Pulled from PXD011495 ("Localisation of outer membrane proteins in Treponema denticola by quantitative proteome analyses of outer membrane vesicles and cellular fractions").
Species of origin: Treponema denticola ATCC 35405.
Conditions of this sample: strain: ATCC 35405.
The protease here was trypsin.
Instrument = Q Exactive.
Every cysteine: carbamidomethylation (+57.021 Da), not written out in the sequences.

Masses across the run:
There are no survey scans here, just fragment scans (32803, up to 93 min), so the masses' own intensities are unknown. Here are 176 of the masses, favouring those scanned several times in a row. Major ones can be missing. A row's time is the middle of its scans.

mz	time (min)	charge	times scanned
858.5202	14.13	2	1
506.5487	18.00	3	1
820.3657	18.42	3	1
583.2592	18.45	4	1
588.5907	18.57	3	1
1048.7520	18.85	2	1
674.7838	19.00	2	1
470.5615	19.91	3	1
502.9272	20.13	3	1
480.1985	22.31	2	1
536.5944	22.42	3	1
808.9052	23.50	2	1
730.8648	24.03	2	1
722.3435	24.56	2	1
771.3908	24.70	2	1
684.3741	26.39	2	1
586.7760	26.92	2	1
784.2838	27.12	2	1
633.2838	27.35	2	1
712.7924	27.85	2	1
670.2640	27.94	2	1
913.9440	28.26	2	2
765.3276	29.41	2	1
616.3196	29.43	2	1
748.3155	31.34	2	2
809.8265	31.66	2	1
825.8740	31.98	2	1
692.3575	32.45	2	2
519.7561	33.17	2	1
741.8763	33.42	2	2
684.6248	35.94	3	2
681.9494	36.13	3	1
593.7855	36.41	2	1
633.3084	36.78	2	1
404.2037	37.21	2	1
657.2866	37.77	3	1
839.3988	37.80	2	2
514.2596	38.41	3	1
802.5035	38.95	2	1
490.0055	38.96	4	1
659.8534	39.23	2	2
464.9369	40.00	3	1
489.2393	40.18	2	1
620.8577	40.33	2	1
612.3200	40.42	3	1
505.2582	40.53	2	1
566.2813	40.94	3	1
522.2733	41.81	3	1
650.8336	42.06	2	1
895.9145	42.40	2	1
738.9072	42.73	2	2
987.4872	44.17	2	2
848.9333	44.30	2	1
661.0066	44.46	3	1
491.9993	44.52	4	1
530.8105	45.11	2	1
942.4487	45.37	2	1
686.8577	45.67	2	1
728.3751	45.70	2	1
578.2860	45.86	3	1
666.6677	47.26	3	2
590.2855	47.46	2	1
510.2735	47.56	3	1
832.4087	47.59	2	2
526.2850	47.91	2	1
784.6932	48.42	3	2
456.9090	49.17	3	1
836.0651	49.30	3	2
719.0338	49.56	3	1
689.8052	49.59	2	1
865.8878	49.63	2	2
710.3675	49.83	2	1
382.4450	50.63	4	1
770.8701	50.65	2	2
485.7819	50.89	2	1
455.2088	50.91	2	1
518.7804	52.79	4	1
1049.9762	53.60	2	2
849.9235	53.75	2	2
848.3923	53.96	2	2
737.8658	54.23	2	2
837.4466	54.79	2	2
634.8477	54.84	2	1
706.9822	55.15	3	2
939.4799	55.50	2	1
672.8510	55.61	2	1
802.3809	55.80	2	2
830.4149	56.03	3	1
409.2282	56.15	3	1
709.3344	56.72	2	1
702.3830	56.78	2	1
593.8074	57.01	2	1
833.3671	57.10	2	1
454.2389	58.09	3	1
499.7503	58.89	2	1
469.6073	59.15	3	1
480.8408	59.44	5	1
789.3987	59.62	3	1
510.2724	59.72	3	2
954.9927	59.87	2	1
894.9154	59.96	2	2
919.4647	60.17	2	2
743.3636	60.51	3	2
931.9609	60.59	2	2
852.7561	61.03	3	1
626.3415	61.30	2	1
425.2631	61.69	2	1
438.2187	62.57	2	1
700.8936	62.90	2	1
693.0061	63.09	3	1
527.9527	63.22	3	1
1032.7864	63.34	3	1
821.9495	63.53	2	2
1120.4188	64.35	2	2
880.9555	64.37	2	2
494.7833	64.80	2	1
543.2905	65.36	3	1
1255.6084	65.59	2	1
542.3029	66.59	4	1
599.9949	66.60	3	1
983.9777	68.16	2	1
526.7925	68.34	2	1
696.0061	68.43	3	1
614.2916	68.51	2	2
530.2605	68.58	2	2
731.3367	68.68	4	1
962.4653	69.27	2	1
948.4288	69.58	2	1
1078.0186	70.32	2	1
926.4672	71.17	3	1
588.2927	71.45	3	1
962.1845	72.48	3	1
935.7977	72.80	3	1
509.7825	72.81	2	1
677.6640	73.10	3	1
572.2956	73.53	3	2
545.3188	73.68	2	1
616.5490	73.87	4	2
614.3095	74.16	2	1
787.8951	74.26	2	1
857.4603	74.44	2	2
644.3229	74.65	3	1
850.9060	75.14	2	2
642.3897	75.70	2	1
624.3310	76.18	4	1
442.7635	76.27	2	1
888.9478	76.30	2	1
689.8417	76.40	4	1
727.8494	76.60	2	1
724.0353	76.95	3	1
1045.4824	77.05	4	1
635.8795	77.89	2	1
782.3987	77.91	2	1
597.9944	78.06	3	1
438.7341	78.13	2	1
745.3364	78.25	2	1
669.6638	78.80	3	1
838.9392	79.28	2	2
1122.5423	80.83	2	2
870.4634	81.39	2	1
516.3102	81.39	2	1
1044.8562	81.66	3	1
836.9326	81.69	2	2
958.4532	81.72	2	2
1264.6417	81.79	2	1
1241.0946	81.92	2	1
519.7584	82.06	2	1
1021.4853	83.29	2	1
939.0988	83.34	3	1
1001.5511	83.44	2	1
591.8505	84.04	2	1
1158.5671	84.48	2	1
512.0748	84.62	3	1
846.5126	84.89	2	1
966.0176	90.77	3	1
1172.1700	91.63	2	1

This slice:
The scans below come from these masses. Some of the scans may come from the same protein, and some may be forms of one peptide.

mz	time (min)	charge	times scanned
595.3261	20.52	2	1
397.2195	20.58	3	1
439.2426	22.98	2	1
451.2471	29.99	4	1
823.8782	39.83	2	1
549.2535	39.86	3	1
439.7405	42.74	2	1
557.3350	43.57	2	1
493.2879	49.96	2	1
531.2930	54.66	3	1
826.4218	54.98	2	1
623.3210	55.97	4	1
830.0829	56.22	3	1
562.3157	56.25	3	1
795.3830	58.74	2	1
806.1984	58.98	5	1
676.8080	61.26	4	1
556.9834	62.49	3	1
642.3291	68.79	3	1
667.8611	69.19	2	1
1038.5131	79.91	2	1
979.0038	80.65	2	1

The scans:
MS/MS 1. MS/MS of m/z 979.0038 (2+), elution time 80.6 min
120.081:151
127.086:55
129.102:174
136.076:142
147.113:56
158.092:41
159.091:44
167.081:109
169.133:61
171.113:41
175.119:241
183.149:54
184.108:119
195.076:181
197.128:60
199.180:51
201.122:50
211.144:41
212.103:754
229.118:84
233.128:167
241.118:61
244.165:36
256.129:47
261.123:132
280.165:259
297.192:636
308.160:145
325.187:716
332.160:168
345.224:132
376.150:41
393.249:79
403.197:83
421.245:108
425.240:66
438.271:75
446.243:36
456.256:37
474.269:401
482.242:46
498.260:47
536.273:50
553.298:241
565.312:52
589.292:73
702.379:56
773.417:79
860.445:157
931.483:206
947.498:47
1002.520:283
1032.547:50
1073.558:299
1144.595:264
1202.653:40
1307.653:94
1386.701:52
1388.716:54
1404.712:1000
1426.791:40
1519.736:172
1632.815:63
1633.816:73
Matched peaks: 175.119 -> y1 | 345.224 -> y3 | 474.269 -> y4 | 589.292 -> y5 | 702.379 -> y6 | 773.417 -> y7 | 860.445 -> y8 | 931.483 -> y9 | 1002.520 -> y10 | 1073.558 -> y11 | 1144.595 -> y12 | 1307.653 -> y13 | 1404.712 -> y14 | 1519.736 -> y15 | 1632.815 -> y16 | 212.103 -> b2 | 325.187 -> b3 | 438.271 -> b4 | 553.298 -> b5 | 158.092 -> y1-NH3 | 456.256 -> y4-H2O | 1386.701 -> y14-H2O | 195.076 -> b2-NH3 | 308.160 -> b3-NH3 | 421.245 -> b4-NH3 | 536.273 -> b5-NH3 | 127.086 -> a1 | 184.108 -> a2 | 297.192 -> a3 | 171.113 -> int. GL | 201.122 -> int. LD-CO | 229.118 -> int. LD | 233.128 -> int. PY-CO | 261.123 -> int. PY | 332.160 -> int. PYA | 376.150 -> int. DPY | 403.197 -> int. PYAA | 136.076 -> Imm-Y | 1633.816 -> y16 isotope
ID: (+26.02)-QGLLDPYAAAASAIDEAVR
Confidence: likely
Also possible: none found
Source protein: Phosphoribosylformylglycinamidine synthase subunit PurL (purL, Q73N76), if the peptide is right

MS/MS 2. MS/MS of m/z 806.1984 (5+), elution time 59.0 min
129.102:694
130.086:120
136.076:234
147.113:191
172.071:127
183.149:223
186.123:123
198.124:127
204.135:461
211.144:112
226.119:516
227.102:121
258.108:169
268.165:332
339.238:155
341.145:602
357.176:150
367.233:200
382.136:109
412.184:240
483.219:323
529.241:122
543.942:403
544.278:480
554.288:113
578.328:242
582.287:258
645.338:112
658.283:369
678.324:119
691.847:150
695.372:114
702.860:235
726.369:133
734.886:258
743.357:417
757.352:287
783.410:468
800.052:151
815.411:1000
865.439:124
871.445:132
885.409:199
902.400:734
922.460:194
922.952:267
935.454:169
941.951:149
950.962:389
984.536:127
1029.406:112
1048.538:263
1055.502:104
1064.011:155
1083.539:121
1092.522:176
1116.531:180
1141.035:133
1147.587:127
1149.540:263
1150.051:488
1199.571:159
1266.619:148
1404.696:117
Matched peaks: 147.113 -> y1 | 204.135 -> y2 | 935.454 -> y8 | 1048.538 -> y9 | 1147.587 -> y10 | 645.338 -> y12 2+ | 1404.696 -> y13 | 702.860 -> y13 2+ | 815.411 -> y15 2+ | 543.942 -> y15 3+ | 529.241 -> b4 | 658.283 -> b5 | 757.352 -> b6 | 885.409 -> b7 | 1199.571 -> b11 | 734.886 -> b13 2+ | 783.410 -> b14 2+ | 922.460 -> b16 2+ | 950.962 -> b17 2+ | 1064.011 -> b19 2+ | 1092.522 -> b20 2+ | 1149.540 -> b21 2+ | 129.102 -> y1-H2O | 130.086 -> y1-NH3 | 186.123 -> y2-H2O | 743.357 -> y7-CH4SO | 984.536 -> y9-CH4SO | 1083.539 -> y21-NH3 2+ | 726.369 -> b13-NH3 2+ | 941.951 -> b17-H2O 2+ | 1055.502 -> b19-NH3 2+ | 1141.035 -> b21-NH3 2+ | 172.071 -> int. GN | 198.124 -> int. PQ-CO | 226.119 -> int. PQ | 227.102 -> int. PE | 258.108 -> int. DAA | 339.238 -> int. IKP | 341.145 -> int. PQD | 357.176 -> int. EVQ | 382.136 -> int. DHE | 412.184 -> int. PQDA | 483.219 -> int. PQDAA | 582.287 -> int. PQDAAV | 136.076 -> Imm-Y | 544.278 -> y15 3+ isotope | 1150.051 -> b21 2+ isotope
ID: LYDHEVQGGTVLRPYDGPEGNVPQDAAVIKPM(+15.99)ETEGK as its M+1 isotope
Confidence: near certain
Also possible: none found
Source protein: Phosphoribosylformylglycinamidine synthase subunit PurL (purL, Q73N76)

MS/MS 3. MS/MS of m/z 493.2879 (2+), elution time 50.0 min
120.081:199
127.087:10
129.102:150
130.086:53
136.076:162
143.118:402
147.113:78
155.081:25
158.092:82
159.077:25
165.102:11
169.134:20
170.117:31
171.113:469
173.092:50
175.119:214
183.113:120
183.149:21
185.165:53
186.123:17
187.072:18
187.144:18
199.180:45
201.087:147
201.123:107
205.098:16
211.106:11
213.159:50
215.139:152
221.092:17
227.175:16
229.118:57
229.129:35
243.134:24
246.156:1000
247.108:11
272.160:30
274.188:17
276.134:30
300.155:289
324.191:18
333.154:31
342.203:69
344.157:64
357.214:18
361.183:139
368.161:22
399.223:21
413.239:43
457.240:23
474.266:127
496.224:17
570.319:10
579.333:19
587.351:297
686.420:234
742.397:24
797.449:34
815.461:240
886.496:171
Matched peaks: 175.119 -> y1 | 246.156 -> y2 | 361.183 -> y3 | 474.266 -> y4 | 587.351 -> y5 | 686.420 -> y6 | 815.461 -> y7 | 886.496 -> y8 | 171.113 -> b2 | 300.155 -> b3 | 399.223 -> b4 | 158.092 -> y1-NH3 | 229.129 -> y2-NH3 | 344.157 -> y3-NH3 | 457.240 -> y4-NH3 | 570.319 -> y5-NH3 | 797.449 -> y7-H2O | 143.118 -> a2 | 272.160 -> a3 | 159.077 -> int. DA-CO | 173.092 -> int. AE-CO | 185.165 -> int. VL-CO | 187.072 -> int. DA | 199.180 -> int. LI-CO | 201.087 -> int. AE | 201.123 -> int. EV-CO | 211.106 -> int. EV-H2O | 213.159 -> int. VL | 227.175 -> int. LI | 229.118 -> int. EV | 324.191 -> int. EVL-H2O | 342.203 -> int. EVL | 413.239 -> int. AEVL
ID: VAEVLIDAR
Confidence: near certain
Also possible: none found
Source protein: Phosphoribosylformylglycinamidine synthase subunit PurL (purL, Q73N76)

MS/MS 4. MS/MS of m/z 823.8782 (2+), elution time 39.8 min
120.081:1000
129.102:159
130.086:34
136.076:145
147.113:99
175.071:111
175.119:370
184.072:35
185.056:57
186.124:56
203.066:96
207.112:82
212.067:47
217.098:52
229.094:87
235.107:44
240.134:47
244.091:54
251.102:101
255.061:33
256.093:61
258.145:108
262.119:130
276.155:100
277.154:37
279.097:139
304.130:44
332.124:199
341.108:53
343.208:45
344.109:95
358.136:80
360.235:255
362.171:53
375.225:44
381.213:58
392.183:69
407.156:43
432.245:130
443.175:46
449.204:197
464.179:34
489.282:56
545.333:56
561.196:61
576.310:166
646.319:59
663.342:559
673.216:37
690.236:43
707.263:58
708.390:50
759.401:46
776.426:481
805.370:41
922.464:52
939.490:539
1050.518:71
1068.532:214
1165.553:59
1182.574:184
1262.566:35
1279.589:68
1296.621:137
Matched peaks: 175.119 -> y1 | 360.235 -> y3 | 489.282 -> y4 | 576.310 -> y5 | 663.342 -> y6 | 776.426 -> y7 | 939.490 -> y8 | 1068.532 -> y9 | 1182.574 -> y10 | 1296.621 -> y11 | 203.066 -> b2 | 464.179 -> b4 | 707.263 -> b6 | 343.208 -> y3-NH3 | 646.319 -> y6-NH3 | 759.401 -> y7-NH3 | 922.464 -> y8-NH3 | 1050.518 -> y9-H2O | 1165.553 -> y10-NH3 | 1279.589 -> y11-NH3 | 185.056 -> b2-H2O | 332.124 -> b3-H2O | 561.196 -> b5-NH3 | 690.236 -> b6-NH3 | 175.071 -> a2 | 186.124 -> int. GK | 207.112 -> int. SF-CO | 217.098 -> int. SF-H2O | 229.094 -> int. NN | 235.107 -> int. SF | 244.091 -> int. NE | 262.119 -> int. FN | 277.154 -> int. YL | 358.136 -> int. NNE | 407.156 -> int. NEY | 120.081 -> Imm-F | 136.076 -> Imm-Y
ID: DSFNNEYLSSEGKR as its M+1 isotope
Confidence: near certain
Also possible: none found
Source protein: Phosphoribosylformylglycinamidine synthase subunit PurL (purL, Q73N76)

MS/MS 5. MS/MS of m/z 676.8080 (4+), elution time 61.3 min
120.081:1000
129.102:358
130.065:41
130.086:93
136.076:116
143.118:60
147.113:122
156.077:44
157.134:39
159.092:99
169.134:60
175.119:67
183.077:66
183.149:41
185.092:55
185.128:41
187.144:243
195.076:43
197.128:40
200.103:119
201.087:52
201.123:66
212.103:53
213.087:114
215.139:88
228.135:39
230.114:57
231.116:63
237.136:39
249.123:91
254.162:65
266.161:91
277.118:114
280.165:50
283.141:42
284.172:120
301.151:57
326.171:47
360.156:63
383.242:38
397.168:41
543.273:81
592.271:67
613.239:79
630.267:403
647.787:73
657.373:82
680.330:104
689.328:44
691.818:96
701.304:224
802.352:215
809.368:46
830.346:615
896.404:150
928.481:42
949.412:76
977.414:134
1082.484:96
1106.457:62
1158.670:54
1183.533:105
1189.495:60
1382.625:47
Matched peaks: 147.113 -> y1 | 284.172 -> y2 | 383.242 -> y3 | 543.273 -> y4 | 680.330 -> y5 | 809.368 -> y6 | 896.404 -> y7 | 1082.484 -> y8 | 1183.533 -> y9 | 592.271 -> y9 2+ | 1382.625 -> y11 | 691.818 -> y11 2+ | 254.162 -> b2 | 630.267 -> b5 | 701.304 -> b6 | 830.346 -> b7 | 977.414 -> b8 | 1106.457 -> b9 | 129.102 -> y1-H2O | 130.086 -> y1-NH3 | 266.161 -> y2-H2O | 647.787 -> y10-NH3 2+ | 237.136 -> b2-NH3 | 397.168 -> b3-NH3 | 613.239 -> b5-NH3 | 1189.495 -> b10-H2O | 802.352 -> b14-NH3 2+ | 157.134 -> int. IA-CO | 183.077 -> int. AE-H2O | 185.128 -> int. IA | 187.144 -> int. TI-CO | 197.128 -> int. TI-H2O | 200.103 -> int. AQ | 201.087 -> int. AE | 212.103 -> int. QT-H2O | 215.139 -> int. TI | 230.114 -> int. QT | 249.123 -> int. EF-CO | 277.118 -> int. EF | 283.141 -> int. AQT-H2O | 301.151 -> int. AQT | 120.081 -> Imm-F | 159.092 -> Imm-W
ID: RPCTDAEFETIAQTWSEHCVHK as its M+2 isotope
Confidence: near certain
Also possible: none found
Source protein: Phosphoribosylformylglycinamidine synthase subunit PurL (purL, Q73N76)

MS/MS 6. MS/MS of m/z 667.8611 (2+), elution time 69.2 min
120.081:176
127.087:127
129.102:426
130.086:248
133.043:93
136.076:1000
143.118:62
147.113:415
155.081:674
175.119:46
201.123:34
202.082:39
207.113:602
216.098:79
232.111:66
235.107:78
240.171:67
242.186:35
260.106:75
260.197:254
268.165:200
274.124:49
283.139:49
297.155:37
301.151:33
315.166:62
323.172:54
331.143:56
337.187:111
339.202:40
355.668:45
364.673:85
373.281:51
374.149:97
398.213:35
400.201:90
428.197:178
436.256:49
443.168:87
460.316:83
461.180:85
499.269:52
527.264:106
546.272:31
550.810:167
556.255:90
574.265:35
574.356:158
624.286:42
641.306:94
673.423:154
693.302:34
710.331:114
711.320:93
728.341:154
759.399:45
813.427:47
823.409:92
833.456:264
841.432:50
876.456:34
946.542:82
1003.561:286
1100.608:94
Matched peaks: 147.113 -> y1 | 260.197 -> y2 | 373.281 -> y3 | 460.316 -> y4 | 574.356 -> y5 | 673.423 -> y6 | 833.456 -> y7 | 946.542 -> y8 | 1003.561 -> y9 | 1100.608 -> y10 | 550.810 -> y10 2+ | 235.107 -> b2 | 129.102 -> y1-H2O | 130.086 -> y1-NH3 | 242.186 -> y2-H2O | 207.113 -> a2 | 127.087 -> int. PG-CO | 155.081 -> int. PG | 201.123 -> int. SI | 202.082 -> int. NS | 232.111 -> int. CV-CO | 260.106 -> int. CV | 268.165 -> int. PGL | 274.124 -> int. LC | 283.139 -> int. VNS-H2O | 297.155 -> int. NSI-H2O | 301.151 -> int. VNS | 315.166 -> int. NSI | 331.143 -> int. GLC | 374.149 -> int. CVN | 428.197 -> int. PGLC | 461.180 -> int. CVNS | 527.264 -> int. PGLCV | 641.306 -> int. PGLCVN | 133.043 -> Imm-C(cam) | 136.076 -> Imm-Y
ID: AYPGLCVNSIIK
Confidence: near certain
Also possible: none found
Source protein: Phosphoribosylformylglycinamidine synthase subunit PurL (purL, Q73N76)

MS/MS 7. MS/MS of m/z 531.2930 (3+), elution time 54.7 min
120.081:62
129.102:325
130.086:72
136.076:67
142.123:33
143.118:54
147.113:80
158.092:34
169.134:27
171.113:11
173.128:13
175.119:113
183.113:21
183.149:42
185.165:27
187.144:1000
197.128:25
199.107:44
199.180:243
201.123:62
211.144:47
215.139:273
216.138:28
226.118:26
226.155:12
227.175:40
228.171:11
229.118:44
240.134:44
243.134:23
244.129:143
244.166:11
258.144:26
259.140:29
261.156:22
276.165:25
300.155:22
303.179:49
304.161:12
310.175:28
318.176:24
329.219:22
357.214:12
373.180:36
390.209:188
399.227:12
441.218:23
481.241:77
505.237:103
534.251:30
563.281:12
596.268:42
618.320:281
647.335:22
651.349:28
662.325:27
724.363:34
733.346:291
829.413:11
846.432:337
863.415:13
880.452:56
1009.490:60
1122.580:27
Matched peaks: 147.113 -> y1 | 261.156 -> y2 | 318.176 -> y3 | 481.241 -> y4 | 596.268 -> y5 | 724.363 -> y6 | 880.452 -> y8 | 1009.490 -> y9 | 1122.580 -> y10 | 227.175 -> b2 | 129.102 -> y1-H2O | 130.086 -> y1-NH3 | 244.129 -> y2-NH3 | 199.180 -> a2 | 136.076 -> Imm-Y
ID: IISGVIEGVKDYGNK
Confidence: near certain
Also possible: none found
Source protein: Phosphoribosylformylglycinamidine synthase subunit PurL (purL, Q73N76)
Further peaks fit a co-eluting peptide: TLLDIDNTR (2+, m/z 530.79): 175.119 -> y1 | 215.139 -> b2 | 276.165 -> y2 | 390.209 -> y3 | 505.237 -> y4 | 618.320 -> y5 | 733.346 -> y6 | 846.432 -> y7

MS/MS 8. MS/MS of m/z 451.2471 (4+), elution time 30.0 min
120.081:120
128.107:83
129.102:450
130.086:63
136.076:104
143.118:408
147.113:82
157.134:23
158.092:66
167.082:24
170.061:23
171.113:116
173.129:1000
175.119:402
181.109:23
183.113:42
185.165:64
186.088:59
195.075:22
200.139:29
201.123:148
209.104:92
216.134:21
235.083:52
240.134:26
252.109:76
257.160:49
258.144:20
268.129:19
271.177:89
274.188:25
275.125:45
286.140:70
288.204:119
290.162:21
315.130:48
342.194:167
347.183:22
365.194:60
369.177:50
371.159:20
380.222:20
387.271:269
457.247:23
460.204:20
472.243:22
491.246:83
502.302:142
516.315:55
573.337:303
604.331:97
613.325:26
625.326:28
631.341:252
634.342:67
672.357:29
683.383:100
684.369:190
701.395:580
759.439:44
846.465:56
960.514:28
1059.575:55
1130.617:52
Matched peaks: 175.119 -> y1 | 274.188 -> y2 | 387.271 -> y3 | 502.302 -> y4 | 631.341 -> y5 | 759.439 -> y6 | 380.222 -> y6 2+ | 846.465 -> y7 | 960.514 -> y8 | 1059.575 -> y9 | 1130.617 -> y10 | 634.342 -> y11 2+ | 171.113 -> b2 | 672.357 -> b6 | 158.092 -> y1-NH3 | 257.160 -> y2-NH3 | 613.325 -> y5-H2O | 472.243 -> y8-NH3 2+ | 143.118 -> a2 | 365.194 -> int. INH | 460.204 -> int. NHHA
ID: AVINHHAVNSKEDIVR
Confidence: near certain
Also possible: none found
Source protein: Phosphoribosylformylglycinamidine synthase subunit PurL (purL, Q73N76)

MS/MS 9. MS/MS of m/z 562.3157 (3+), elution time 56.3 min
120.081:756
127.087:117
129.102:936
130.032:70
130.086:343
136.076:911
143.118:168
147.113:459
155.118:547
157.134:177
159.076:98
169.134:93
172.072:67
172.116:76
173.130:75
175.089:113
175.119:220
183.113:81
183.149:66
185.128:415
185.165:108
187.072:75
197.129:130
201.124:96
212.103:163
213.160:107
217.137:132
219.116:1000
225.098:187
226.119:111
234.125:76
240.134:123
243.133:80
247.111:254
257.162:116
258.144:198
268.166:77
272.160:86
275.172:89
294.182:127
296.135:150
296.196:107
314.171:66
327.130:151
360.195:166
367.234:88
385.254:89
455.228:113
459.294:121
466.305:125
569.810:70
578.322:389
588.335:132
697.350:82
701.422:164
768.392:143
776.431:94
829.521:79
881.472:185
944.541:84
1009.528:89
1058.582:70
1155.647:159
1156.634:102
Matched peaks: 147.113 -> y1 | 275.172 -> y2 | 459.294 -> y4 | 588.335 -> y5 | 701.422 -> y6 | 829.521 -> y7 | 944.541 -> y8 | 1058.582 -> y9 | 1155.647 -> y10 | 578.322 -> y10 2+ | 247.111 -> b2 | 360.195 -> b3 | 129.102 -> y1-H2O | 130.086 -> y1-NH3 | 257.162 -> y2-H2O | 258.144 -> y2-NH3 | 569.810 -> y10-NH3 2+ | 183.113 -> b2-CH4SO | 296.196 -> b3-CH4SO | 367.234 -> b4-CH4SO | 466.305 -> b5-CH4SO | 219.116 -> a2 | 268.166 -> int. AVP | 314.171 -> int. LEA | 327.130 -> int. PND | 455.228 -> int. PNDK | 697.350 -> int. PNDKLE
ID: M(+15.99)VIAVPNDKLEALQK
Confidence: near certain
Also possible: none found
Source protein: Phosphoribosylformylglycinamidine synthase subunit PurL (purL, Q73N76)

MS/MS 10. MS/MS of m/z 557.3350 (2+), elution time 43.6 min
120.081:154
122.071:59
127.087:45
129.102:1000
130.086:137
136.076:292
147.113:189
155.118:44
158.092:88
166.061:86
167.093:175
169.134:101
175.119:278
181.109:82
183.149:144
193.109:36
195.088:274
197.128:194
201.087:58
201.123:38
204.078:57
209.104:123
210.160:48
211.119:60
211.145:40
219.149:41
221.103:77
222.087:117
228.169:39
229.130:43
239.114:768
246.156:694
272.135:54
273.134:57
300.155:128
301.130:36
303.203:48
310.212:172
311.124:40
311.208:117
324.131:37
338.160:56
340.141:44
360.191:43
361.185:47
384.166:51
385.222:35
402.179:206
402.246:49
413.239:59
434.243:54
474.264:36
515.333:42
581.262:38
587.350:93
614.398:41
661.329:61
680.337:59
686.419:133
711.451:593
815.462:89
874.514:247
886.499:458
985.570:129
Against scan 3, this peptide measures about 128.09 Da heavier. Recurring here: scan 3's y1, y2, y3, y4, y5, y6, y7 and y8.
Matched peaks: 175.119 -> y1 | 246.156 -> y2 | 361.185 -> y3 | 474.264 -> y4 | 587.350 -> y5 | 686.419 -> y6 | 815.462 -> y7 | 886.499 -> y8 | 985.570 -> y9 | 228.169 -> b2 | 158.092 -> y1-NH3 | 229.130 -> y2-NH3 | 210.160 -> b2-H2O | 211.145 -> b2-NH3 | 300.155 -> int. VAE | 413.239 -> int. AEVL
ID: KVAEVLIDAR
Confidence: near certain
Also possible: none found
Source protein: Phosphoribosylformylglycinamidine synthase subunit PurL (purL, Q73N76)

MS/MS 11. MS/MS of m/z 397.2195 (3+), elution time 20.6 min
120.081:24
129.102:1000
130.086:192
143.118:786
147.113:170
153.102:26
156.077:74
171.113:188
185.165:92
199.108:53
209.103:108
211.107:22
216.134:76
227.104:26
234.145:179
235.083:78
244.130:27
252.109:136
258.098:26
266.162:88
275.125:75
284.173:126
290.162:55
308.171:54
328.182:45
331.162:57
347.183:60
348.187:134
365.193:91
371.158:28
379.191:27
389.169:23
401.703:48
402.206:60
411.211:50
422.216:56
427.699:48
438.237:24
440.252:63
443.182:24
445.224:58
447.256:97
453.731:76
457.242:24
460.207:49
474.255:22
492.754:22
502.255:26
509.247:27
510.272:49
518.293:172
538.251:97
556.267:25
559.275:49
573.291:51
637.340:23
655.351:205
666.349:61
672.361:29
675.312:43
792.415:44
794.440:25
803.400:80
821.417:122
Relative to scan 8, the neutral mass is about 612.32 Da lighter. Recurring here: that scan's b2 and b6. Moved by the same mass: scan 8's y6 to 147.113 (y1 here), y7 to 234.145 (y2 here), y8 to 348.187 (y3 here), y9 to 447.256 (y4 here), y10 to 518.293 (y5 here).
Matched peaks: 147.113 -> y1 | 234.145 -> y2 | 348.187 -> y3 | 447.256 -> y4 | 518.293 -> y5 | 655.351 -> y6 | 328.182 -> y6 2+ | 792.415 -> y7 | 453.731 -> y8 2+ | 510.272 -> y9 2+ | 171.113 -> b2 | 672.361 -> b6 | 129.102 -> y1-H2O | 130.086 -> y1-NH3 | 216.134 -> y2-H2O | 331.162 -> y3-NH3 | 637.340 -> y6-H2O | 445.224 -> y8-NH3 2+ | 153.102 -> b2-H2O | 143.118 -> a2 | 209.103 -> int. HA | 252.109 -> int. NH | 275.125 -> int. HH | 308.171 -> int. HAV | 365.193 -> int. INH | 389.169 -> int. NHH | 422.216 -> int. HAVN | 460.207 -> int. NHHA | 502.255 -> int. INHH
ID: AVINHHAVNSK
Confidence: near certain
Also possible: none found
Source protein: Phosphoribosylformylglycinamidine synthase subunit PurL (purL, Q73N76)

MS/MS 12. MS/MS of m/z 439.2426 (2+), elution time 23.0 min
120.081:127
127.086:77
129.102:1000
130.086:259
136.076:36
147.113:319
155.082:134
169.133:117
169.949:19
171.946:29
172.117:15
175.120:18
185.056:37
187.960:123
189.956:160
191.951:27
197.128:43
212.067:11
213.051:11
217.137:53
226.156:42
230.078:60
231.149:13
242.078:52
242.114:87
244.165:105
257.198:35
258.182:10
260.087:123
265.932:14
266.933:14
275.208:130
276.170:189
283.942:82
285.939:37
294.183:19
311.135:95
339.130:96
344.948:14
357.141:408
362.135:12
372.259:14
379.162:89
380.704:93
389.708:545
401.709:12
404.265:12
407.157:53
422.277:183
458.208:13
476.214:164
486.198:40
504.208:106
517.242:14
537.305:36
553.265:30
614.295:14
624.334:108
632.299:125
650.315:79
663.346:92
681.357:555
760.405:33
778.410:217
Matched peaks: 147.113 -> y1 | 275.208 -> y2 | 422.277 -> y3 | 537.305 -> y4 | 624.334 -> y5 | 681.357 -> y6 | 778.410 -> y7 | 389.708 -> y7 2+ | 197.128 -> b2 | 129.102 -> y1-H2O | 130.086 -> y1-NH3 | 257.198 -> y2-H2O | 258.182 -> y2-NH3 | 404.265 -> y3-H2O | 663.346 -> y6-H2O | 760.405 -> y7-H2O | 380.704 -> y7-H2O 2+ | 169.133 -> a2 | 226.156 -> a3 | 127.086 -> int. PG-CO | 155.082 -> int. PG | 242.078 -> int. GSD-H2O | 242.114 -> int. PGS | 260.087 -> int. GSD | 276.170 -> int. FK | 357.141 -> int. PGSD | 407.157 -> int. GSDF | 504.208 -> int. PGSDF | 120.081 -> Imm-F
ID: VPGSDFKK
Confidence: near certain
Also possible: none found
Source protein: Phosphoribosylformylglycinamidine synthase subunit PurL (purL, Q73N76)

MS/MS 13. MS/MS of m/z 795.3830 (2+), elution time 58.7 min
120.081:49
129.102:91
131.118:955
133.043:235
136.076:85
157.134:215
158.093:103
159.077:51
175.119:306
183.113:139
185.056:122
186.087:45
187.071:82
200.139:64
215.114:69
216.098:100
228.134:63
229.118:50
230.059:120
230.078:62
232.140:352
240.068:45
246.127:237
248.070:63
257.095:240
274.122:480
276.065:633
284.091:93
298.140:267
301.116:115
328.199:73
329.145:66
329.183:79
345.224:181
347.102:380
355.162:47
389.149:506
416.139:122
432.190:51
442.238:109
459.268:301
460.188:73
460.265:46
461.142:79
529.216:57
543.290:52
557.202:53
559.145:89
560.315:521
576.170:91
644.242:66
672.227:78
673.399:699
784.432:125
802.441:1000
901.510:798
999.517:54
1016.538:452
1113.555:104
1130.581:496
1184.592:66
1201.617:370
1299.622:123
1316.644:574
Matched peaks: 175.119 -> y1 | 232.140 -> y2 | 345.224 -> y3 | 459.268 -> y4 | 560.315 -> y5 | 673.399 -> y6 | 802.441 -> y7 | 901.510 -> y8 | 1016.538 -> y9 | 1130.581 -> y10 | 1201.617 -> y11 | 1316.644 -> y12 | 274.122 -> b2 | 389.149 -> b3 | 460.188 -> b4 | 158.093 -> y1-NH3 | 215.114 -> y2-NH3 | 328.199 -> y3-NH3 | 442.238 -> y4-NH3 | 543.290 -> y5-NH3 | 784.432 -> y7-H2O | 999.517 -> y9-NH3 | 1113.555 -> y10-NH3 | 1184.592 -> y11-NH3 | 1299.622 -> y12-NH3 | 557.202 -> b5-NH3 | 672.227 -> b6-NH3 | 246.127 -> a2 | 432.190 -> a4 | 159.077 -> int. DA-CO | 186.087 -> int. AN | 187.071 -> int. DA | 200.139 -> int. NL-CO | 216.098 -> int. TN | 228.134 -> int. NL | 229.118 -> int. VE | 230.078 -> int. ND | 248.070 -> int. CD-CO | 276.065 -> int. CD | 301.116 -> int. DAN | 329.145 -> int. NDV | 329.183 -> int. LTN | 347.102 -> int. CDA | 416.139 -> int. DAND | 461.142 -> int. CDAN | 133.043 -> Imm-C(cam)
ID: LCDANDVELTNLGR
Confidence: near certain
Also possible: none found
Source protein: Phosphoribosylformylglycinamidine synthase subunit PurL (purL, Q73N76)

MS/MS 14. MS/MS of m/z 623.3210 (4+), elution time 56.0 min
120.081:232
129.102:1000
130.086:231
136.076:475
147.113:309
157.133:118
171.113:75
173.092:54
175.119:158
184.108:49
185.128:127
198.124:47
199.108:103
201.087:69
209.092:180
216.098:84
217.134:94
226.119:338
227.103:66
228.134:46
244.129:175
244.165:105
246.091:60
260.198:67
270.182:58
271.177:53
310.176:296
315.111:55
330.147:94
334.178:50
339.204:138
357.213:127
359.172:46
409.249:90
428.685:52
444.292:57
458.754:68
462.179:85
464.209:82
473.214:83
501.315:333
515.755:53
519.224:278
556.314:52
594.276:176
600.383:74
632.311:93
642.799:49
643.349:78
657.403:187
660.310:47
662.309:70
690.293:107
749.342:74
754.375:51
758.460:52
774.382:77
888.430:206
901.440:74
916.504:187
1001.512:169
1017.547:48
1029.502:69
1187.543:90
Matched peaks: 175.119 -> y1 | 444.292 -> y4 | 501.315 -> y5 | 600.383 -> y6 | 657.403 -> y7 | 201.087 -> b2 | 690.293 -> b6 | 473.214 -> b9 2+ | 1187.543 -> b11 | 594.276 -> b11 2+ | 642.799 -> b12 2+ | 271.177 -> y2-NH3 | 428.685 -> b8-H2O 2+ | 464.209 -> b9-H2O 2+ | 173.092 -> a2 | 270.182 -> int. GVI | 359.172 -> int. PFGG | 120.081 -> Imm-F
ID: AETHNHPSAIEPFGGANTGVGGVIR as its M+2 isotope
Confidence: very likely
Also possible: none found
Source protein: Phosphoribosylformylglycinamidine synthase subunit PurL (purL, Q73N76)

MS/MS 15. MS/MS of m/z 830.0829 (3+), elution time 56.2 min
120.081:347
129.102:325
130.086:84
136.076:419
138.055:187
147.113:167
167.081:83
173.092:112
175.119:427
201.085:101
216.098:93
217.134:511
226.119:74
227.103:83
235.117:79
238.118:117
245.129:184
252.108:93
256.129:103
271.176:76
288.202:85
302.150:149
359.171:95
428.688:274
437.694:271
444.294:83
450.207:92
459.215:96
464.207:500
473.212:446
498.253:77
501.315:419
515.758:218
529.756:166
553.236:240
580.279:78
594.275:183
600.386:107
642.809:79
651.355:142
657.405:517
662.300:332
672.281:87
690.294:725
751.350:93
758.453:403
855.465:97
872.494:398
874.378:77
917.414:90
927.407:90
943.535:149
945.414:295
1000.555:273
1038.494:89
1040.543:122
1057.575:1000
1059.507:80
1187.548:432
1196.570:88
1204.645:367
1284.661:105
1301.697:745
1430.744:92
Matched peaks: 175.119 -> y1 | 288.202 -> y2 | 444.294 -> y4 | 501.315 -> y5 | 600.386 -> y6 | 657.405 -> y7 | 758.453 -> y8 | 872.494 -> y9 | 943.535 -> y10 | 1000.555 -> y11 | 1057.575 -> y12 | 1204.645 -> y13 | 1301.697 -> y14 | 651.355 -> y14 2+ | 1430.744 -> y15 | 201.085 -> b2 | 553.236 -> b5 | 690.294 -> b6 | 874.378 -> b8 | 437.694 -> b8 2+ | 945.414 -> b9 | 473.212 -> b9 2+ | 529.756 -> b10 2+ | 1187.548 -> b11 | 594.275 -> b11 2+ | 642.809 -> b12 2+ | 271.176 -> y2-NH3 | 855.465 -> y9-NH3 | 1040.543 -> y12-NH3 | 1284.661 -> y14-NH3 | 672.281 -> b6-H2O | 428.688 -> b8-H2O 2+ | 927.407 -> b9-H2O | 464.207 -> b9-H2O 2+ | 173.092 -> a2 | 662.300 -> a6 | 216.098 -> int. NT | 217.134 -> int. PF-CO | 227.103 -> int. EP | 235.117 -> int. HP | 238.118 -> int. PSA-H2O | 245.129 -> int. PF | 252.108 -> int. HN | 256.129 -> int. PSA | 302.150 -> int. PFG | 359.171 -> int. PFGG | 498.253 -> int. PSAIE | 120.081 -> Imm-F
ID: AETHNHPSAIEPFGGANTGVGGVIR
Confidence: near certain
Also possible: none found
Source protein: Phosphoribosylformylglycinamidine synthase subunit PurL (purL, Q73N76)

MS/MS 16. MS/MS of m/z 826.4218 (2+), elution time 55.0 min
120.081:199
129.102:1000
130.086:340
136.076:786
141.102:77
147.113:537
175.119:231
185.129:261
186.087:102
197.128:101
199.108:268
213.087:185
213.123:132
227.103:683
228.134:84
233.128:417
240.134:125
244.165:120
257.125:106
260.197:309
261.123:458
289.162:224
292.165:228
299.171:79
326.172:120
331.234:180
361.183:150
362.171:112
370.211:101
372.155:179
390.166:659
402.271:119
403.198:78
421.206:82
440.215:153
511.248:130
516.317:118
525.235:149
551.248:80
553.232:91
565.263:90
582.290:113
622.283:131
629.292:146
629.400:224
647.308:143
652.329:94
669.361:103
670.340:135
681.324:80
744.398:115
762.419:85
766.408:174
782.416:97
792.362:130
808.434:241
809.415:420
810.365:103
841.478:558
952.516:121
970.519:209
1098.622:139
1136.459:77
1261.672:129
Matched peaks: 147.113 -> y1 | 260.197 -> y2 | 331.234 -> y3 | 402.271 -> y4 | 516.317 -> y5 | 629.400 -> y6 | 841.478 -> y8 | 970.519 -> y9 | 1098.622 -> y10 | 1261.672 -> y11 | 744.398 -> y13 2+ | 261.123 -> b2 | 390.166 -> b3 | 553.232 -> b4 | 681.324 -> b5 | 810.365 -> b6 | 129.102 -> y1-H2O | 130.086 -> y1-NH3 | 952.516 -> y9-H2O | 372.155 -> b3-H2O | 792.362 -> b6-H2O | 233.128 -> a2 | 362.171 -> a3 | 525.235 -> a4 | 185.129 -> int. AL | 186.087 -> int. NA | 199.108 -> int. PE-CO | 213.087 -> int. PD | 227.103 -> int. PE | 228.134 -> int. LN | 257.125 -> int. NAA | 292.165 -> int. YK | 299.171 -> int. LNA | 326.172 -> int. PDL | 370.211 -> int. LNAA | 403.198 -> int. EYK-H2O | 421.206 -> int. EYK | 440.215 -> int. PDLN | 511.248 -> int. PDLNA | 582.290 -> int. PDLNAA | 647.308 -> int. PEYKE | 136.076 -> Imm-Y
ID: YPEYKEPDLNAALK as its M+1 isotope
Confidence: near certain
Also possible: none found
Source protein: Phosphoribosylformylglycinamidine synthase subunit PurL (purL, Q73N76)

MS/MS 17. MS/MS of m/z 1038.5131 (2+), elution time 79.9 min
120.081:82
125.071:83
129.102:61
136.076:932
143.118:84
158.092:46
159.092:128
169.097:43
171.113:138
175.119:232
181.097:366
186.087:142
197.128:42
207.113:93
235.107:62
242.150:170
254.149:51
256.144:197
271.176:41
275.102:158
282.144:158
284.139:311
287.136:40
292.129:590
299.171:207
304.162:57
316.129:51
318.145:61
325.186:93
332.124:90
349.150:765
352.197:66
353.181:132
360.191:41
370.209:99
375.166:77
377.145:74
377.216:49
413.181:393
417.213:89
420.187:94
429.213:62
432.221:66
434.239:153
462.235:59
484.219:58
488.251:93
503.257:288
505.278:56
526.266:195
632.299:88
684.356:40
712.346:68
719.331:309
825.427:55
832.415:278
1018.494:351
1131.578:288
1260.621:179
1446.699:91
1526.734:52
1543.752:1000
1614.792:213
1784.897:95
Matched peaks: 175.119 -> y1 | 304.162 -> y2 | 432.221 -> y3 | 503.257 -> y4 | 632.299 -> y5 | 719.331 -> y6 | 832.415 -> y7 | 1018.494 -> y8 | 1131.578 -> y9 | 1260.621 -> y10 | 1446.699 -> y11 | 1543.752 -> y12 | 1614.792 -> y13 | 1784.897 -> y15 | 292.129 -> b2 | 349.150 -> b3 | 462.235 -> b4 | 158.092 -> y1-NH3 | 287.136 -> y2-NH3 | 1526.734 -> y12-NH3 | 275.102 -> b2-NH3 | 332.124 -> b3-NH3 | 434.239 -> a4 | 143.118 -> int. GL-CO | 169.097 -> int. AP | 171.113 -> int. GL | 186.087 -> int. QG | 242.150 -> int. GLA | 256.144 -> int. PW-CO | 284.139 -> int. PW | 299.171 -> int. QGL | 316.129 -> int. WE | 370.209 -> int. QGLA | 413.181 -> int. PWE | 429.213 -> int. WEL | 484.219 -> int. APWE | 526.266 -> int. PWEL | 712.346 -> int. PWELW | 825.427 -> int. PWELWL | 136.076 -> Imm-Y | 159.092 -> Imm-W
ID: YQGLAPWELWLSEAQER
Confidence: near certain
Also possible: none found
Source protein: Phosphoribosylformylglycinamidine synthase subunit PurL (purL, Q73N76)

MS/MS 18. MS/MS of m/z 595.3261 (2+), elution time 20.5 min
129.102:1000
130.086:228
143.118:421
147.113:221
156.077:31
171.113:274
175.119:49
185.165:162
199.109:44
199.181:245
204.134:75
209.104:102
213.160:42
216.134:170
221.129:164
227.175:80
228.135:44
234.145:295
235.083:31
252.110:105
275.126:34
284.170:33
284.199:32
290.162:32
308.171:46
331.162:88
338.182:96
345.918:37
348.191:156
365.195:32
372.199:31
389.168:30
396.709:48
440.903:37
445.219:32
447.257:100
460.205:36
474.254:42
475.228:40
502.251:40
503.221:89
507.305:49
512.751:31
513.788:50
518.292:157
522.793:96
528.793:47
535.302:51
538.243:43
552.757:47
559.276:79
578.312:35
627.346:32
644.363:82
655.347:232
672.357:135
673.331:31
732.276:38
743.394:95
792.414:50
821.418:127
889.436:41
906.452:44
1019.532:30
Same neutral mass as scan 11, at another charge and at about the same time. The peaks in common include that scan's b6, y1, y2, y3, y4, y5, y6 and y7.
Matched peaks: 147.113 -> y1 | 234.145 -> y2 | 348.191 -> y3 | 447.257 -> y4 | 518.292 -> y5 | 655.347 -> y6 | 792.414 -> y7 | 396.709 -> y7 2+ | 906.452 -> y8 | 1019.532 -> y9 | 171.113 -> b2 | 284.199 -> b3 | 535.302 -> b5 | 672.357 -> b6 | 743.394 -> b7 | 372.199 -> b7 2+ | 129.102 -> y1-H2O | 130.086 -> y1-NH3 | 216.134 -> y2-H2O | 331.162 -> y3-NH3 | 889.436 -> y8-NH3 | 445.219 -> y8-NH3 2+ | 143.118 -> a2 | 507.305 -> a5 | 644.363 -> a6 | 185.165 -> int. VI-CO | 209.104 -> int. HA | 213.160 -> int. VI | 228.135 -> int. IN | 252.110 -> int. NH | 275.126 -> int. HH | 308.171 -> int. HAV | 365.195 -> int. INH | 389.168 -> int. NHH | 460.205 -> int. NHHA | 502.251 -> int. INHH
ID: AVINHHAVNSK
Confidence: near certain
Also possible: none found
Source protein: Phosphoribosylformylglycinamidine synthase subunit PurL (purL, Q73N76)

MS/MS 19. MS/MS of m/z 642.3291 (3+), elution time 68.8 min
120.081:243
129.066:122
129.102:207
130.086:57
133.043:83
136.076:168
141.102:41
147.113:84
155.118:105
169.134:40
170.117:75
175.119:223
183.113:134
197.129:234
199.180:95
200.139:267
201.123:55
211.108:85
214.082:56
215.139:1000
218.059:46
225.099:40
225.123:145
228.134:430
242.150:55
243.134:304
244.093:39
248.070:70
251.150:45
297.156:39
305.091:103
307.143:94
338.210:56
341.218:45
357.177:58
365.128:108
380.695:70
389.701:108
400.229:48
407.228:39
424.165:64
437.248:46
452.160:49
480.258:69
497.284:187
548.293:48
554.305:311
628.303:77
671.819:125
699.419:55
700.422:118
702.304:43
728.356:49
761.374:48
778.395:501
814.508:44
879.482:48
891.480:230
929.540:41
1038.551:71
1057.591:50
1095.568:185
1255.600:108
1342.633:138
Matched peaks: 175.119 -> y1 | 400.229 -> y3 | 497.284 -> y4 | 554.305 -> y5 | 778.395 -> y7 | 389.701 -> y7 2+ | 891.480 -> y8 | 1038.551 -> y9 | 1095.568 -> y10 | 548.293 -> y10 2+ | 1255.600 -> y11 | 628.303 -> y11 2+ | 1342.633 -> y12 | 671.819 -> y12 2+ | 728.356 -> y13 2+ | 243.134 -> b2 | 480.258 -> y4-NH3 | 761.374 -> y7-NH3 | 380.695 -> y7-H2O 2+ | 225.123 -> b2-H2O | 338.210 -> b3-H2O | 215.139 -> a2 | 183.113 -> int. LS-H2O | 200.139 -> int. IN-CO | 201.123 -> int. LS | 218.059 -> int. CG | 225.099 -> int. HS | 228.134 -> int. IN | 248.070 -> int. SC | 251.150 -> int. LH | 305.091 -> int. SCG | 341.218 -> int. IIN | 365.128 -> int. CGF | 452.160 -> int. SCGF | 120.081 -> Imm-F | 133.043 -> Imm-C(cam)
ID: EIINLSCGFLHSGPPQR
Confidence: near certain
Also possible: none found
Source protein: Phosphoribosylformylglycinamidine synthase subunit PurL (purL, Q73N76)

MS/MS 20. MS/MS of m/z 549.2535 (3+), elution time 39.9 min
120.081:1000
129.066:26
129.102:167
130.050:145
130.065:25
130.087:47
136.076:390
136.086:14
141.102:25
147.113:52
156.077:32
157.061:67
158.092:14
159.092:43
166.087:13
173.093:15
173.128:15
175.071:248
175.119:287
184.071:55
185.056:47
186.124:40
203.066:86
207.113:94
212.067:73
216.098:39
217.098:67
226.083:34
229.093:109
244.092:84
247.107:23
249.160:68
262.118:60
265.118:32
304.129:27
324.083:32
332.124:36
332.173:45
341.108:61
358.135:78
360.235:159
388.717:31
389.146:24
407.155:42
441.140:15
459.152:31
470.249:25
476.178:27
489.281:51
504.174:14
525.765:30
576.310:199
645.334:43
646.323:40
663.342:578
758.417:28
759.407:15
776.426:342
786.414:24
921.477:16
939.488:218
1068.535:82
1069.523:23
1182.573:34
Matched peaks: 175.119 -> y1 | 360.235 -> y3 | 489.281 -> y4 | 576.310 -> y5 | 663.342 -> y6 | 332.173 -> y6 2+ | 776.426 -> y7 | 388.717 -> y7 2+ | 939.488 -> y8 | 470.249 -> y8 2+ | 1068.535 -> y9 | 1182.573 -> y10 | 203.066 -> b2 | 158.092 -> y1-NH3 | 645.334 -> y6-H2O | 758.417 -> y7-H2O | 921.477 -> y8-H2O | 525.765 -> y9-H2O 2+ | 185.056 -> b2-H2O | 332.124 -> b3-H2O | 175.071 -> a2 | 186.124 -> int. GK | 216.098 -> int. NE-CO | 226.083 -> int. NE-H2O | 229.093 -> int. NN | 244.092 -> int. NE | 262.118 -> int. FN | 358.135 -> int. NNE | 389.146 -> int. NEY-H2O | 407.155 -> int. NEY | 120.081 -> Imm-F | 136.076 -> Imm-Y
ID: DSFNNEYLSSEGKR
Confidence: near certain
Also possible: none found
Source protein: Phosphoribosylformylglycinamidine synthase subunit PurL (purL, Q73N76)

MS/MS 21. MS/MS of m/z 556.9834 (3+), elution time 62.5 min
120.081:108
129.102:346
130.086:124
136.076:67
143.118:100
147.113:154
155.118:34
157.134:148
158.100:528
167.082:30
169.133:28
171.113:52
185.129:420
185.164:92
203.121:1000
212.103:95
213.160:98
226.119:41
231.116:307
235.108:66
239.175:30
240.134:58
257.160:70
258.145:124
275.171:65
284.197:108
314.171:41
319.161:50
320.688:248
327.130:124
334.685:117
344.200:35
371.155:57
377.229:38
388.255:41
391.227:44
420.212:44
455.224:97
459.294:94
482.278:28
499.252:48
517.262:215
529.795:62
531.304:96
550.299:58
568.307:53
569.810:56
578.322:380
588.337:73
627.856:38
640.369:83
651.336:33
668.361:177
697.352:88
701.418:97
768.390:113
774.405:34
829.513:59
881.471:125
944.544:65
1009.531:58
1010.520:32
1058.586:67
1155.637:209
Against scan 9, this peptide measures about 16.00 Da lighter. Recurring here: that scan's y4, y5, y6, y7, y8, y9, y10 and y10 2+. Moved by the same mass: scan 9's b2 to 231.116, b3 to 344.200.
Matched peaks: 147.113 -> y1 | 275.171 -> y2 | 388.255 -> y3 | 459.294 -> y4 | 588.337 -> y5 | 701.418 -> y6 | 829.513 -> y7 | 944.544 -> y8 | 1058.586 -> y9 | 529.795 -> y9 2+ | 1155.637 -> y10 | 578.322 -> y10 2+ | 627.856 -> y11 2+ | 231.116 -> b2 | 344.200 -> b3 | 129.102 -> y1-H2O | 130.086 -> y1-NH3 | 257.160 -> y2-H2O | 258.145 -> y2-NH3 | 569.810 -> y10-NH3 2+ | 203.121 -> a2 | 284.197 -> int. VIA | 314.171 -> int. LEA | 327.130 -> int. PND | 455.224 -> int. PNDK | 568.307 -> int. PNDKL | 697.352 -> int. PNDKLE
ID: MVIAVPNDKLEALQK
Confidence: near certain
Also possible: none found
Source protein: Phosphoribosylformylglycinamidine synthase subunit PurL (purL, Q73N76)

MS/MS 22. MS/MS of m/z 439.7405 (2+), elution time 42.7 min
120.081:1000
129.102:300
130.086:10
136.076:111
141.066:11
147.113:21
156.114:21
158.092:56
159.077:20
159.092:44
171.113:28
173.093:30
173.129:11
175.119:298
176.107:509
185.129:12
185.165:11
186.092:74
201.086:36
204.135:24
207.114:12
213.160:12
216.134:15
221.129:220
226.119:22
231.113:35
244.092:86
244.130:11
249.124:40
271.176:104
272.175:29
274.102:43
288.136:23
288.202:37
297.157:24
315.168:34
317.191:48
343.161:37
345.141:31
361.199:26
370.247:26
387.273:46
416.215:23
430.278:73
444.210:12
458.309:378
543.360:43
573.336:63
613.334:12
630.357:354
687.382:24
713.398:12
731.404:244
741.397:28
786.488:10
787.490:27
Matched peaks: 175.119 -> y1 | 288.202 -> y2 | 387.273 -> y3 | 458.309 -> y4 | 573.336 -> y5 | 630.357 -> y6 | 731.404 -> y7 | 249.124 -> b2 | 158.092 -> y1-NH3 | 271.176 -> y2-NH3 | 370.247 -> y3-NH3 | 613.334 -> y6-NH3 | 713.398 -> y7-H2O | 231.113 -> b2-H2O | 288.136 -> b3-H2O | 221.129 -> a2 | 141.066 -> int. TG-H2O | 159.077 -> int. TG | 171.113 -> int. AV | 185.165 -> int. VL-CO | 213.160 -> int. VL | 244.092 -> int. GDA | 274.102 -> int. TGD | 343.161 -> int. GDAV | 345.141 -> int. TGDA | 120.081 -> Imm-F
ID: FTGDAVLR
Confidence: near certain
Also possible: none found
Source protein: Phosphoribosylformylglycinamidine synthase subunit PurL (purL, Q73N76)

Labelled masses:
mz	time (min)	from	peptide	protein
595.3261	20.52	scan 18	AVINHHAVNSK	purL
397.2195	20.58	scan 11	AVINHHAVNSK	purL
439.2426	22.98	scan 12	VPGSDFKK	purL
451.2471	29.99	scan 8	AVINHHAVNSKEDIVR	purL
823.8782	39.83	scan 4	DSFNNEYLSSEGKR as its M+1 isotope	purL
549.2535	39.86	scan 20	DSFNNEYLSSEGKR	purL
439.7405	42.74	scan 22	FTGDAVLR	purL
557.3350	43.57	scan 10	KVAEVLIDAR	purL
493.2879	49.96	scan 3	VAEVLIDAR	purL
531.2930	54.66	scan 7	IISGVIEGVKDYGNK	purL
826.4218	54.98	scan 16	YPEYKEPDLNAALK as its M+1 isotope	purL
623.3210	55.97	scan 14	AETHNHPSAIEPFGGANTGVGGVIR as its M+2 isotope	purL
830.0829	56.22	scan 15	AETHNHPSAIEPFGGANTGVGGVIR	purL
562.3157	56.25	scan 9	M(+15.99)VIAVPNDKLEALQK	purL
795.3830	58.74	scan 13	LCDANDVELTNLGR	purL
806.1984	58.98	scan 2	LYDHEVQGGTVLRPYDGPEGNVPQDAAVIKPM(+15.99)ETEGK as its M+1 isotope	purL
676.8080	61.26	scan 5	RPCTDAEFETIAQTWSEHCVHK as its M+2 isotope	purL
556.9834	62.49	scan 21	MVIAVPNDKLEALQK	purL
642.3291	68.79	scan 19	EIINLSCGFLHSGPPQR	purL
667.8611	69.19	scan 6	AYPGLCVNSIIK	purL
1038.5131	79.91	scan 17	YQGLAPWELWLSEAQER	purL
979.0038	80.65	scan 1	(+26.02)-QGLLDPYAAAASAIDEAVR (uncertain)	purL, if the peptide is right

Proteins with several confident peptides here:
- Scans 2, 3, 4, 5, 6, 7, 8, 9, 10, 11, 12, 13, 14, 15, 16, 17, 18, 19, 20, 21 and 22: 17 peptides of Phosphoribosylformylglycinamidine synthase subunit PurL (purL, Q73N76). These scans cover residues 34-55, 75-86, 124-148, 186-200, 289-298, 338-391, 398-414, 430-496, 582-595 and 616-623 of its 766 residues. Scan 1 may belong here too.